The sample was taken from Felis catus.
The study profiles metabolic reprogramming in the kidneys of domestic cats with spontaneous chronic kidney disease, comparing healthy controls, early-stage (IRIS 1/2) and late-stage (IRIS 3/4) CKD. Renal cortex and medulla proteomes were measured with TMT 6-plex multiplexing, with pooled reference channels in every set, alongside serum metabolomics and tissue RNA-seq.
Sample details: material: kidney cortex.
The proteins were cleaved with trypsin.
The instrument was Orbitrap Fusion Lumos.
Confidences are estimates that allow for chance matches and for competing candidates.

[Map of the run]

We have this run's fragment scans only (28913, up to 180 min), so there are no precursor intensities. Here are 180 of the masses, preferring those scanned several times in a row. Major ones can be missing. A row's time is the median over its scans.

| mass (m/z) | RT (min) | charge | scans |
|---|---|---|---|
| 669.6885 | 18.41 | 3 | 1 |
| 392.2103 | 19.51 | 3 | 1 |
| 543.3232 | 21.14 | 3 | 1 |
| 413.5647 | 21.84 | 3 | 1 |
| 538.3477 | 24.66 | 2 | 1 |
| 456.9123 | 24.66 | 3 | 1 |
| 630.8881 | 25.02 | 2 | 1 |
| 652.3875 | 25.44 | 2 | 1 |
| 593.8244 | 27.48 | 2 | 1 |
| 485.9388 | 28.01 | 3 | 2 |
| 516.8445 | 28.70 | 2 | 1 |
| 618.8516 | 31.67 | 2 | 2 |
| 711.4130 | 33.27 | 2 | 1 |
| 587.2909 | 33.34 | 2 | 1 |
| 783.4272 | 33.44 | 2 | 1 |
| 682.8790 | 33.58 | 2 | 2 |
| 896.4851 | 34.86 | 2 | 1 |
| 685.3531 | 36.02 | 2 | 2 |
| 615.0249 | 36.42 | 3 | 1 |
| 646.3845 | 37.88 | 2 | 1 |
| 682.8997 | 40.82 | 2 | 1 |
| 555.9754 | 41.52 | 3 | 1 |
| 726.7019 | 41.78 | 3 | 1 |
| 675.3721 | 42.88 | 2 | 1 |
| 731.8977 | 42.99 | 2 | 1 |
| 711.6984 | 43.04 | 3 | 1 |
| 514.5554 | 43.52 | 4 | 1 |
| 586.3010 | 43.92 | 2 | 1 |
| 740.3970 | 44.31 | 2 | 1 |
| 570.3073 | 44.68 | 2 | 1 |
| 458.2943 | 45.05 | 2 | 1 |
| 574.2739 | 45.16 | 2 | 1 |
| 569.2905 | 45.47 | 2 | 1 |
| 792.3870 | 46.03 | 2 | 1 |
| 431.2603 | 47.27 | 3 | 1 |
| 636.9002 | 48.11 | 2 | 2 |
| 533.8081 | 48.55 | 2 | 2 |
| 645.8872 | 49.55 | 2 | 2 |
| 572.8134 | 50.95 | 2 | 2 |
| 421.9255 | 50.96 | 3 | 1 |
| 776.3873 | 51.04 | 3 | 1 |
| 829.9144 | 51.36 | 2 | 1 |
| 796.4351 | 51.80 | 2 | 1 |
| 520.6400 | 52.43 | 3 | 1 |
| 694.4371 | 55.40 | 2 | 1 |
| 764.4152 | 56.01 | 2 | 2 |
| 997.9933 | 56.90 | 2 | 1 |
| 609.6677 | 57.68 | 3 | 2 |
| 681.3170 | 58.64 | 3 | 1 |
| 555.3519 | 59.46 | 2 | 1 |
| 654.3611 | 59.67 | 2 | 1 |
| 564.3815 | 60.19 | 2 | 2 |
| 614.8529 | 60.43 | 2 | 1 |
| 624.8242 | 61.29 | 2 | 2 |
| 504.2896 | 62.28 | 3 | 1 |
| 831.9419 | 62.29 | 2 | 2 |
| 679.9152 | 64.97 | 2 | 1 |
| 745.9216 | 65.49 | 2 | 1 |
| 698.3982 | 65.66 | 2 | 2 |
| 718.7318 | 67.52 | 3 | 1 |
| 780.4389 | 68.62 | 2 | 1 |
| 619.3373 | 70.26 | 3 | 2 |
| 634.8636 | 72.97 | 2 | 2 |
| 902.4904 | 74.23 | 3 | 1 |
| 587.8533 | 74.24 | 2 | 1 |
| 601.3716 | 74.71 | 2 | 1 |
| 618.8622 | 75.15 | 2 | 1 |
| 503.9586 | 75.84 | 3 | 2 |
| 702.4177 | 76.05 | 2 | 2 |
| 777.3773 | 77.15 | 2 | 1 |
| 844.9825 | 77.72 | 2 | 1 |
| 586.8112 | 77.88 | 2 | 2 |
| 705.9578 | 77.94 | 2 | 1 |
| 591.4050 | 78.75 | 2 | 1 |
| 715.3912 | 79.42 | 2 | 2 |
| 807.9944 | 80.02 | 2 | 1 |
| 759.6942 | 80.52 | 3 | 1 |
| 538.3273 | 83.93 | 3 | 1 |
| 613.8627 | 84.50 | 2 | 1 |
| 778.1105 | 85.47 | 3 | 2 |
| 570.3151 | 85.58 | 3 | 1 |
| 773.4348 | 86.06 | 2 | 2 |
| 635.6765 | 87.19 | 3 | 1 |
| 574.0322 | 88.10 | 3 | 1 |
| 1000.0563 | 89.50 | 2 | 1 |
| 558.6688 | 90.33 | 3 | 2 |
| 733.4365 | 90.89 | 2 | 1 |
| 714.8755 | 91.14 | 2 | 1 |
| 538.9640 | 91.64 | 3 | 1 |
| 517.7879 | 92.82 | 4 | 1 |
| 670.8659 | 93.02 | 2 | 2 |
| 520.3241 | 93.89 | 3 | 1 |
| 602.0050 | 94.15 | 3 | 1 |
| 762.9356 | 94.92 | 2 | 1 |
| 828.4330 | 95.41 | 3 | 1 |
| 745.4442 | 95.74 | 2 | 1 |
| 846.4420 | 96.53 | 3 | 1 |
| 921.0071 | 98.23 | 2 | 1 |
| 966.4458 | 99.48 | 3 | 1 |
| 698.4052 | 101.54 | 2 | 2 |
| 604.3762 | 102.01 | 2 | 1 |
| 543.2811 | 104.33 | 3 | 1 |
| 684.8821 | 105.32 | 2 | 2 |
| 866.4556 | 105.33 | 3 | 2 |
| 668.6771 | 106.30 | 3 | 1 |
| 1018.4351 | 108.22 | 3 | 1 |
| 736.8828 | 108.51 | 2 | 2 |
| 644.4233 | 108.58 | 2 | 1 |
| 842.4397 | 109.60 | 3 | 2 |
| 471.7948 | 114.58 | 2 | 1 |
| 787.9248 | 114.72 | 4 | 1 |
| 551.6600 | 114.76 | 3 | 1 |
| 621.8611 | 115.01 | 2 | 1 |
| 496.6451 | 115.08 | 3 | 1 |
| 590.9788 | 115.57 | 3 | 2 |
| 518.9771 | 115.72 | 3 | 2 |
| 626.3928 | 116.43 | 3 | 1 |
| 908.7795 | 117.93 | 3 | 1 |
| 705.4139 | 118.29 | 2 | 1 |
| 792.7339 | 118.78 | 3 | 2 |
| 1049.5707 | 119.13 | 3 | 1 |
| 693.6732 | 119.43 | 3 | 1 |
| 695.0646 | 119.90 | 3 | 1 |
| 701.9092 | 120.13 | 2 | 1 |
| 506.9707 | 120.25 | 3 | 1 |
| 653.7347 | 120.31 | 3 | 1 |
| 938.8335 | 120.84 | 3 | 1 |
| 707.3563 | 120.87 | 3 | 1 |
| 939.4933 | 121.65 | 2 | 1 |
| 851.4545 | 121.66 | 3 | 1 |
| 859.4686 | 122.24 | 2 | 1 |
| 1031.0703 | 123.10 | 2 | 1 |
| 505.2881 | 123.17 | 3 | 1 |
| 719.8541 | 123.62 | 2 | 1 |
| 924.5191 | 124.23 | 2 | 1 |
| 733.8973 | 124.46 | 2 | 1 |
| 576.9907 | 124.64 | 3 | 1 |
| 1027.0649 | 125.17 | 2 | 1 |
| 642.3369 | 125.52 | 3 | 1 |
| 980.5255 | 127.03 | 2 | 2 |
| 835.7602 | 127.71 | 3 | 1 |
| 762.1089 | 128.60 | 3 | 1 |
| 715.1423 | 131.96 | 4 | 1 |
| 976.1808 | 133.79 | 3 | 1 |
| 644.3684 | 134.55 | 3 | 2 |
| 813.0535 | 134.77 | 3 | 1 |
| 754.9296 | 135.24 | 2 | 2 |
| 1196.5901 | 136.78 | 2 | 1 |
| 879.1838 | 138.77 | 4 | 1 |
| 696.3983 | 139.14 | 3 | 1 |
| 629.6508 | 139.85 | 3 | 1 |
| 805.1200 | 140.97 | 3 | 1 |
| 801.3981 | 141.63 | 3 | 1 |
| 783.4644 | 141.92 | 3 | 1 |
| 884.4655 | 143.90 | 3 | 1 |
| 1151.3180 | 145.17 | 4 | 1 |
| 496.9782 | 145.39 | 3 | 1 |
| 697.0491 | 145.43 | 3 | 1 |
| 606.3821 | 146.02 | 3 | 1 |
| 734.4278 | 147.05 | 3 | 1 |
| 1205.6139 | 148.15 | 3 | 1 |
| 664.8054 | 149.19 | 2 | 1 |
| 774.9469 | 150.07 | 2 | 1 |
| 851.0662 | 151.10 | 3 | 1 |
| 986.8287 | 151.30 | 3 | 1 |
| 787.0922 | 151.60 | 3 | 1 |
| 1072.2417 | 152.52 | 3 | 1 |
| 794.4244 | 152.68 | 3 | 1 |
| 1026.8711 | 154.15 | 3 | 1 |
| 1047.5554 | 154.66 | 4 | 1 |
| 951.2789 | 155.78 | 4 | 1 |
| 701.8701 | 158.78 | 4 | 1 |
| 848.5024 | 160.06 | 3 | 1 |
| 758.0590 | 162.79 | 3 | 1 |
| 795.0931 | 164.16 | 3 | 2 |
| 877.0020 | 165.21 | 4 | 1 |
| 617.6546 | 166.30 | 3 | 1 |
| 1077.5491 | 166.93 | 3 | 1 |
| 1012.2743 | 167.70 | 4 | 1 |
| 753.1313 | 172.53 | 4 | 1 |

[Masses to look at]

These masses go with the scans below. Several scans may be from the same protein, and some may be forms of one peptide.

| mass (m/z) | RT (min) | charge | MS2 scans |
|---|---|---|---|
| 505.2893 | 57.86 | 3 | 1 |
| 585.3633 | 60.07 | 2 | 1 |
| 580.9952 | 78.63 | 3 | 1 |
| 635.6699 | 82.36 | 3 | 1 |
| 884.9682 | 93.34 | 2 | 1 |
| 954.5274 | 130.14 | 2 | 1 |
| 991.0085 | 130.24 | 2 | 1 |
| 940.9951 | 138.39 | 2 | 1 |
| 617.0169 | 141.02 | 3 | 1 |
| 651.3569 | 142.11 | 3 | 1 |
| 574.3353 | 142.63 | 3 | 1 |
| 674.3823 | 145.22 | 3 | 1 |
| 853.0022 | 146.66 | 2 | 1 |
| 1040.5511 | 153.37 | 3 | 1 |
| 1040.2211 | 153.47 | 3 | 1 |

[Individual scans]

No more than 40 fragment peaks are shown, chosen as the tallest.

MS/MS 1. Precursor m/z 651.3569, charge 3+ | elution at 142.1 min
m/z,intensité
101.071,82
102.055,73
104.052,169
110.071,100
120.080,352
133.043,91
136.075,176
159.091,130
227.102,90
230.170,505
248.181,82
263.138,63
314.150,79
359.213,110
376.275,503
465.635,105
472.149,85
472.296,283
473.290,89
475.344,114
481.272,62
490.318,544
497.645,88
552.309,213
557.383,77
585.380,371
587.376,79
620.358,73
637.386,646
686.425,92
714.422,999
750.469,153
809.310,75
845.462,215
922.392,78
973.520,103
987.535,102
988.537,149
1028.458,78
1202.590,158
Putative peptide: (+229.16)-ELIEMQNDLFNK(+229.16) (confidence 99%)
Protein: Mitochondrial ribosomal protein L39 (A0ABI7YL78)
Ion assignments: y1 at 376.275; y2 at 490.318; y3 at 637.386; y4 at 750.469; b1 at 359.213; b2 at 472.296; b3 at 585.380; b4 at 714.422; b5 at 845.462; b6 at 973.520; b8 at 1202.590; y2-NH3 at 473.290; y3-NH3 at 620.358; y6-H2O++ at 481.272; a3 at 557.383; a4 at 686.425; immonium Q at 101.071; immonium E at 102.055; immonium M at 104.052; immonium F at 120.080; cleaved tag at 230.170

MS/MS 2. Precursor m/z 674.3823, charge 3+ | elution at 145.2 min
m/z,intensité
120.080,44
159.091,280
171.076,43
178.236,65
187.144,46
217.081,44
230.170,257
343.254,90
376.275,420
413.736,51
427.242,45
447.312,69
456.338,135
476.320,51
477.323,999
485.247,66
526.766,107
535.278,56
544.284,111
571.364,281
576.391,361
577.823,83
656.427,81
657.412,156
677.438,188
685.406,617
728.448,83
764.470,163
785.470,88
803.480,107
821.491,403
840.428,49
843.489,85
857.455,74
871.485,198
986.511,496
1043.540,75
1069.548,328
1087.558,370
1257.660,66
Putative peptide: (+229.16)-LLDNWDTLGSTVTK(+229.16) (confidence 99%)
Protein: Apolipoprotein A-I (APOA1, A0ABI7YH13)
Ion assignments: y1 at 376.275; y2 at 477.323; y3 at 576.391; y4 at 677.438; y5 at 764.470; y6 at 821.491; b1 at 343.254; b2 at 456.338; b3 at 571.364; b4 at 685.406; b5 at 871.485; b6 at 986.511; b7 at 1087.558; b9 at 1257.660; y6-H2O at 803.480; b7-H2O at 1069.548; a4 at 657.412; a5 at 843.489; int. DT at 217.081; immonium W at 159.091; cleaved tag at 230.170

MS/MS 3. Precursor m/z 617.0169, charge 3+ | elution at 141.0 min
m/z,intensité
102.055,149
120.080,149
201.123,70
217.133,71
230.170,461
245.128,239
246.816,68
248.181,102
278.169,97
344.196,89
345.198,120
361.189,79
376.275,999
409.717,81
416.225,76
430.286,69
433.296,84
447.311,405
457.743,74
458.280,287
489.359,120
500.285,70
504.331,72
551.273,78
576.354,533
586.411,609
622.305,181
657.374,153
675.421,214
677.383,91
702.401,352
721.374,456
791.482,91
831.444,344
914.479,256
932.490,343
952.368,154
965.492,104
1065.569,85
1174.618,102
Putative peptide: (+229.16)-DLPFETLEVEAK(+229.16) (confidence 99%)
Protein: Mitochondrial ribosomal protein L39 (A0ABI7YL78)
Ion assignments: y1 at 376.275; y2 at 447.311; y3 at 576.354; y4 at 675.421; b1 at 345.198; b2 at 458.280; b4 at 702.401; b5 at 831.444; b6 at 932.490; b8 at 1174.618; b6-H2O at 914.479; a2 at 430.286; int. PF-CO at 217.133; int. PF at 245.128; immonium E at 102.055; immonium F at 120.080; cleaved tag at 230.170

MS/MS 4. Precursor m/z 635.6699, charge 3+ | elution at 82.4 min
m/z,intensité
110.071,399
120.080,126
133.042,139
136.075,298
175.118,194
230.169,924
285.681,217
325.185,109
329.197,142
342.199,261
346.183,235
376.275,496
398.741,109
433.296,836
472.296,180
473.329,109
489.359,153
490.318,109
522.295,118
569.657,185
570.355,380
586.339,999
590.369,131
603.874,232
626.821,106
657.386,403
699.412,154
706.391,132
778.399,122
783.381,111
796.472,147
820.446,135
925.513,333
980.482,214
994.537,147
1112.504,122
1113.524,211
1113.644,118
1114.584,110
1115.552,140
Putative peptide: (+229.16)-LENPLEC(+57.02)YSHGK(+229.16) (confidence 99%)
Protein: Albumin domain-containing protein (LOC101095098, A0ABI7XF01)
Ion assignments: y1 at 376.275; y2 at 433.296; y3 at 570.355; y3++ at 285.681; y4 at 657.386; y4++ at 329.197; y5 at 820.446; y6 at 980.482; b2 at 472.296; b3 at 586.339; b5 at 796.472; b6 at 925.513; int. NPL at 325.185; immonium H at 110.071; immonium C(cam) at 133.042; immonium Y at 136.075; cleaved tag at 230.169

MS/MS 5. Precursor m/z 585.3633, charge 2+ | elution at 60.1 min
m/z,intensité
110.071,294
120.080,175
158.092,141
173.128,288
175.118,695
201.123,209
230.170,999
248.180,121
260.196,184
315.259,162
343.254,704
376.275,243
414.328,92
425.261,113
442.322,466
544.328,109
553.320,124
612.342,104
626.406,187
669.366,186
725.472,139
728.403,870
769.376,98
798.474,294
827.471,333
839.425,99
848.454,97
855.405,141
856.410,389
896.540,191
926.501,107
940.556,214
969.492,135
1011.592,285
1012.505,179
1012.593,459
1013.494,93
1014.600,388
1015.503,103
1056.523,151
Putative peptide: (+229.16)-LVPSVNGVR (confidence 99%)
Protein: C-1-tetrahydrofolate synthase, cytoplasmic (MTHFD1, A0ABI8A560)
Ion assignments: y1 at 175.118; y7 at 728.403; y8 at 827.471; b1 at 343.254; b2 at 442.322; b4 at 626.406; b5 at 725.472; b7 at 896.540; y1-NH3 at 158.092; a1 at 315.259; a2 at 414.328; cleaved tag at 230.170

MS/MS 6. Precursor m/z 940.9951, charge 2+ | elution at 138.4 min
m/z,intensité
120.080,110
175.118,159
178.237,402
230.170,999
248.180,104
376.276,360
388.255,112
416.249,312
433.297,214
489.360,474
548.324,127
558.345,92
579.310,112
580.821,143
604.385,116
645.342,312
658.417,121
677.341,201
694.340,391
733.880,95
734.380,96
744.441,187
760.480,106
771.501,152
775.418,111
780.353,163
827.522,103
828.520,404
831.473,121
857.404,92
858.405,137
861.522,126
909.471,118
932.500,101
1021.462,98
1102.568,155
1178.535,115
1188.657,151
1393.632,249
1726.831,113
Putative peptide: (+229.16)-WYDYYTGVDIK(+229.16) (confidence 99%)
Protein: P-type domain-containing protein (MGAM, A0ABI7Z024)
Ion assignments: y1 at 376.276; y2 at 489.360; y3 at 604.385; y5 at 760.480; y6 at 861.522; b1 at 416.249; b2 at 579.310; b3 at 694.340; b4 at 857.404; b7 at 1178.535; a1 at 388.255; cleaved tag at 230.170

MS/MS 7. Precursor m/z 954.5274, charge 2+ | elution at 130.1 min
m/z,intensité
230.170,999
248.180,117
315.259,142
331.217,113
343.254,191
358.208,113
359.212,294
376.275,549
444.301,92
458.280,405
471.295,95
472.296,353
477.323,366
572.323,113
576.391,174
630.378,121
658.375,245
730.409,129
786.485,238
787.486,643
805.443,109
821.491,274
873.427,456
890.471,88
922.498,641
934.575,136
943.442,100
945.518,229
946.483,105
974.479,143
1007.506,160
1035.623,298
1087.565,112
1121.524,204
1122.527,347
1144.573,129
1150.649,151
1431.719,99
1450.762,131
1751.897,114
Relative to scan 2, the neutral mass is about 113.08 Da lighter. The peaks in common include that scan's b1, y1, y2, y3 and y6. Moved by the same mass: scan 2's b3 to 458.280 (b2 here), b4 to 572.323 (b3 here), b6 to 873.427 (b5 here), b7 to 974.479 (b6 here), b9 to 1144.573 (b8 here).
Putative peptide: (+229.16)-LDNWDTLGSTVTK(+229.16) (confidence 99%)
Protein: Apolipoprotein A-I (APOA1, A0ABI7YH13)
Ion assignments: y1 at 376.275; y2 at 477.323; y3 at 576.391; y6 at 821.491; y7 at 934.575; y8 at 1035.623; y9 at 1150.649; y11 at 1450.762; b1 at 343.254; b2 at 458.280; b3 at 572.323; b5 at 873.427; b6 at 974.479; b7 at 1087.565; b8 at 1144.573; b11 at 1431.719; a1 at 315.259; a6 at 946.483; p-H2O++ at 945.518; cleaved tag at 230.170

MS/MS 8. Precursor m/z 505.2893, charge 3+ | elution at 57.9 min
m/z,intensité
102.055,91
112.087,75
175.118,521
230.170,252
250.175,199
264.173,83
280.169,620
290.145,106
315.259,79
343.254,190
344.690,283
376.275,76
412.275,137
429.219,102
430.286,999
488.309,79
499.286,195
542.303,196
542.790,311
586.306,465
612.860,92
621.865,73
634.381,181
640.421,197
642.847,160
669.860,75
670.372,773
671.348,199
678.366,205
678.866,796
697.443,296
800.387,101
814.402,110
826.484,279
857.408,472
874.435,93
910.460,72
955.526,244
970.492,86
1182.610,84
Putative peptide: (+229.16)-LSPLGEELRDR (confidence 99%)
Protein: Apolipoprotein A-I (APOA1, A0ABI7YH13)
Ion assignments: y1 at 175.118; y2 at 290.145; y4++ at 280.169; y5++ at 344.690; y7 at 874.435; y9++ at 542.790; y10++ at 586.306; b1 at 343.254; b2 at 430.286; b4 at 640.421; b5 at 697.443; b6 at 826.484; b7 at 955.526; b9++ at 612.860; b10++ at 670.372; y3-NH3 at 429.219; y4-NH3 at 542.303; y5-NH3 at 671.348; y6-NH3 at 800.387; y7-NH3 at 857.408; y8-NH3 at 970.492; b2-H2O at 412.275; a1 at 315.259; p-H2O+++ at 499.286; immonium E at 102.055; immonium R-NH3 at 112.087; cleaved tag at 230.170

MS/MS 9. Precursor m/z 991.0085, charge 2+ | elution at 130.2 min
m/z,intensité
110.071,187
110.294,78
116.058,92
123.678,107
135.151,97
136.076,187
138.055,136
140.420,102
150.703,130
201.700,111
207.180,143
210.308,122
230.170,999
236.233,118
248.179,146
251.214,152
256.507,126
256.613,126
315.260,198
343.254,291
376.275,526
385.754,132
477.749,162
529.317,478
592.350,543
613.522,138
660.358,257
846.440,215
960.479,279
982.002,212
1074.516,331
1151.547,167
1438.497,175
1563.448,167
Putative peptide: (+229.16)-LGEMWNNLSDSEK(+229.16) (confidence 99%)
Protein: HMG box domain-containing protein (HMGB3, A0ABI7VTJ9)
Ion assignments: y1 at 376.275; y3 at 592.350; b1 at 343.254; b3 at 529.317; b4 at 660.358; b5 at 846.440; b6 at 960.479; b7 at 1074.516; a1 at 315.260; p-H2O++ at 982.002; cleaved tag at 230.170

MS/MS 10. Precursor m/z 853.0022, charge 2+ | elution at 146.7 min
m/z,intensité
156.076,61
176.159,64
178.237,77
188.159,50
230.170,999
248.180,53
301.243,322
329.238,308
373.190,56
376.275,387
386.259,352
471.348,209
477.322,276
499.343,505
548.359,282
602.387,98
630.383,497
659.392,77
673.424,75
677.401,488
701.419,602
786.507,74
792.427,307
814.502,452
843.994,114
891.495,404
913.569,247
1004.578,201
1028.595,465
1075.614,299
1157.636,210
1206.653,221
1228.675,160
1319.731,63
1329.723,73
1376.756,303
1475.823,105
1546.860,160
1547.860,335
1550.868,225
Putative peptide: (+229.16)-VGLMAIVDEATK(+229.16) (confidence 99%)
Protein: Apolipoprotein A-I (APOA1, A0ABI7YH13)
Ion assignments: y1 at 376.275; y2 at 477.322; y3 at 548.359; y4 at 677.401; y5 at 792.427; y6 at 891.495; y7 at 1004.578; y8 at 1075.614; y9 at 1206.653; y10 at 1319.731; y11 at 1376.756; b1 at 329.238; b2 at 386.259; b3 at 499.343; b4 at 630.383; b5 at 701.419; b6 at 814.502; b7 at 913.569; b8 at 1028.595; b9 at 1157.636; b10 at 1228.675; b11 at 1329.723; y4-H2O at 659.392; a1 at 301.243; a3 at 471.348; a4 at 602.387; a5 at 673.424; a6 at 786.507; p-H2O++ at 843.994; int. GLMA at 373.190; cleaved tag at 230.170

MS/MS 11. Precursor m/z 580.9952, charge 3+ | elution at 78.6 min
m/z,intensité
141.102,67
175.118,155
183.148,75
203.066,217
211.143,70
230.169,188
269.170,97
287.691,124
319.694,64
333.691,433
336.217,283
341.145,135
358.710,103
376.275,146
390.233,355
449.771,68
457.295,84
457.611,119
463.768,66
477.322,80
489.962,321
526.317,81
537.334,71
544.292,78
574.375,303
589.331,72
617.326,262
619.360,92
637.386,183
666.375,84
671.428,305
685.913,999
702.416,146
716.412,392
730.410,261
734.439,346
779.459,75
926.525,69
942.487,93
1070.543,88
Putative peptide: (+229.16)-INC(+57.02)IPDQPPTK(+229.16) (confidence 99%)
Protein: P-type domain-containing protein (MGAM, A0ABI7Z024)
Ion assignments: y1 at 376.275; y2 at 477.322; y3 at 574.375; y3++ at 287.691; y4 at 671.428; y4++ at 336.217; b2 at 457.295; b3 at 617.326; b4 at 730.410; b6 at 942.487; b7 at 1070.543; a3 at 589.331; a4 at 702.416; int. PDQ at 341.145; cleaved tag at 230.169

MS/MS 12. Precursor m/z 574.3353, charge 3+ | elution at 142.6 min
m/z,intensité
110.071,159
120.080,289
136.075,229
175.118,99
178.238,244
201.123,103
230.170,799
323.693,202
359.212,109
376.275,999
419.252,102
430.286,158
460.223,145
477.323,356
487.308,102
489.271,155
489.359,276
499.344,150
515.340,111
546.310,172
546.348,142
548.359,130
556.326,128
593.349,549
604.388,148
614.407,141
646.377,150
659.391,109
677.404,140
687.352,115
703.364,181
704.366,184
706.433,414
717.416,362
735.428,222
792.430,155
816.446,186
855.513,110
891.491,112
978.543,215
Relative to scan 10, the neutral mass is about 15.99 Da heavier. Recurring here: scan 10's b3, y1, y2, y3, y4, y5 and y6. Moved by the same mass: that scan's b4 to 646.377, b5 to 717.416.
Putative peptide: (+229.16)-VGLM(+15.99)AIVDEATK(+229.16) (confidence 99%)
Protein: Apolipoprotein A-I (APOA1, A0ABI7YH13)
Ion assignments: y1 at 376.275; y2 at 477.323; y3 at 548.359; y4 at 677.404; y5 at 792.430; y6 at 891.491; b3 at 499.344; b4 at 646.377; b5 at 717.416; y4-H2O at 659.391; cleaved tag at 230.170

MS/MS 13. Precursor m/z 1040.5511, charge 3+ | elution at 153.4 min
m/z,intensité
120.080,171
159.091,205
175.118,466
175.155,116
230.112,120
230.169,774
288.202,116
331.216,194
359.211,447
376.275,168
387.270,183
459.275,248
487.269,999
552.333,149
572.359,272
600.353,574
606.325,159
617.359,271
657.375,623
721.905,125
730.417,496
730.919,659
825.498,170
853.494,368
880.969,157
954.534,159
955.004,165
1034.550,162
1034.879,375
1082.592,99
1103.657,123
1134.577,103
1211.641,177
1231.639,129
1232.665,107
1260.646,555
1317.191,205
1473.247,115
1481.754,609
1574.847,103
Putative peptide: (+229.16)-EQIGPVTQEFWDNLEK(+229.16)ETEVLR at M+1 (confidence 85%)
Protein: Apolipoprotein A-I (APOA1, A0ABI7YH13)
Ion assignments: y1 at 175.118; y2 at 288.202; y3 at 387.270; y5 at 617.359; y7 at 1103.657; y7++ at 552.333; y10++ at 730.417; y11 at 1574.847; y12++ at 880.969; y18++ at 1231.639; b1 at 359.211; b2 at 487.269; b3 at 600.353; b4 at 657.375; b6 at 853.494; b7 at 954.534; b8 at 1082.592; b9 at 1211.641; y10-NH3++ at 721.905; a1 at 331.216; a2 at 459.275; a3 at 572.359; a6 at 825.498; p-NH3+++ at 1034.550; int. TQ at 230.112; immonium F at 120.080; immonium W at 159.091; cleaved tag at 230.169; y10++ isotope at 730.919; p-NH3+++ isotope at 1034.879

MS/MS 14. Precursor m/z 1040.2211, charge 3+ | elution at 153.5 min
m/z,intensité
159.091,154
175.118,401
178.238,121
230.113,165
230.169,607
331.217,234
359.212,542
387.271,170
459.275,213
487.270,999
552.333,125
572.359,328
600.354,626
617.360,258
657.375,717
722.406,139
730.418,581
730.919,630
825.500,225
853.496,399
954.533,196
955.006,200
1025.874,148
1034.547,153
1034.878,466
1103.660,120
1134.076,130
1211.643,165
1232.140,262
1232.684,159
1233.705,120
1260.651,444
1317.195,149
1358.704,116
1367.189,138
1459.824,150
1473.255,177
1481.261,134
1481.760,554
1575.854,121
Putative peptide: (+229.16)-EQIGPVTQEFWDNLEK(+229.16)ETEVLR (confidence 99%)
Protein: Apolipoprotein A-I (APOA1, A0ABI7YH13)
Ion assignments: y1 at 175.118; y3 at 387.271; y5 at 617.360; y7 at 1103.660; y7++ at 552.333; y10 at 1459.824; y10++ at 730.418; b1 at 359.212; b2 at 487.270; b3 at 600.354; b4 at 657.375; b6 at 853.496; b9 at 1211.643; b10 at 1358.704; a1 at 331.217; a2 at 459.275; a3 at 572.359; a6 at 825.500; p-NH3+++ at 1034.547; int. TQ at 230.113; immonium W at 159.091; cleaved tag at 230.169; y10++ isotope at 730.919; p-NH3+++ isotope at 1034.878

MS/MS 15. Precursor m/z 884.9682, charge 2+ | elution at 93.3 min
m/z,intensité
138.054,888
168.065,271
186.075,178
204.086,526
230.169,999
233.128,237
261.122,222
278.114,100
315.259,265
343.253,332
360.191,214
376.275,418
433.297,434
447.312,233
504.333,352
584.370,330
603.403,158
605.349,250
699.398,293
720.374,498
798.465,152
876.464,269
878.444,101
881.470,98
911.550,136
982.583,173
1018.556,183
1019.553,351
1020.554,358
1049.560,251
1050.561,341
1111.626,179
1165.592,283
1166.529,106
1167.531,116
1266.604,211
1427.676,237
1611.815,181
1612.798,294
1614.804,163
Putative peptide: (+229.16)-IFDDGTC(+57.02)QVAGK(+229.16) (confidence 99%)
Protein: Choline transporter-like protein (SLC44A2, A0ABI8AKK3)
Ion assignments: y1 at 376.275; y2 at 433.297; y3 at 504.333; y4 at 603.403; y8 at 1049.560; b1 at 343.253; b3 at 605.349; b4 at 720.374; b6 at 878.444; b8 at 1166.529; a1 at 315.259; cleaved tag at 230.169; b8 isotope at 1167.531

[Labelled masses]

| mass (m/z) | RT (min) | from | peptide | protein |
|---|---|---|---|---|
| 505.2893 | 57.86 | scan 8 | (+229.16)-LSPLGEELRDR | APOA1 |
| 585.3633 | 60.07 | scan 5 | (+229.16)-LVPSVNGVR | MTHFD1 |
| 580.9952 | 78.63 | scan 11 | (+229.16)-INC(+57.02)IPDQPPTK(+229.16) | MGAM |
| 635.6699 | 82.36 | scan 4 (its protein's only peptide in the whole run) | (+229.16)-LENPLEC(+57.02)YSHGK(+229.16) | Albumin domain-containing protein (A0ABI7XF01) (rests on one peptide) |
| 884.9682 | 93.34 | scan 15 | (+229.16)-IFDDGTC(+57.02)QVAGK(+229.16) | SLC44A2 |
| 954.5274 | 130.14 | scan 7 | (+229.16)-LDNWDTLGSTVTK(+229.16) | APOA1 |
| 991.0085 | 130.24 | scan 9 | (+229.16)-LGEMWNNLSDSEK(+229.16) | HMGB3 |
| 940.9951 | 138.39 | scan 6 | (+229.16)-WYDYYTGVDIK(+229.16) | MGAM |
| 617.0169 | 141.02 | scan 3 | (+229.16)-DLPFETLEVEAK(+229.16) | Mitochondrial ribosomal protein L39 (A0ABI7YL78) |
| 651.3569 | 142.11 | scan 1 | (+229.16)-ELIEMQNDLFNK(+229.16) | Mitochondrial ribosomal protein L39 (A0ABI7YL78) |
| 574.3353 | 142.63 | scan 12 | (+229.16)-VGLM(+15.99)AIVDEATK(+229.16) | APOA1 |
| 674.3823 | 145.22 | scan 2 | (+229.16)-LLDNWDTLGSTVTK(+229.16) | APOA1 |
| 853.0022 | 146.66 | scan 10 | (+229.16)-VGLMAIVDEATK(+229.16) | APOA1 |
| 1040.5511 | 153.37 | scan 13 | (+229.16)-EQIGPVTQEFWDNLEK(+229.16)ETEVLR at M+1 | APOA1 |
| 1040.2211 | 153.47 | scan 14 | (+229.16)-EQIGPVTQEFWDNLEK(+229.16)ETEVLR | APOA1 |

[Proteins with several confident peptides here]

- Scans 1 and 3: 2 peptides of Mitochondrial ribosomal protein L39 (A0ABI7YL78). These scans cover residues 129-140 and 303-314 of its 429 residues.
- Scans 2, 7, 8, 10, 12, 13 and 14: 5 peptides of Apolipoprotein A-I (APOA1, A0ABI7YH13). These scans cover residues 119-132, 135-156, 214-224 and 300-311 of its 316 residues.
- Scans 6 and 11: 2 peptides of P-type domain-containing protein (MGAM, A0ABI7Z024). These scans cover residues 64-74 and 1647-1657 of its 1824 residues.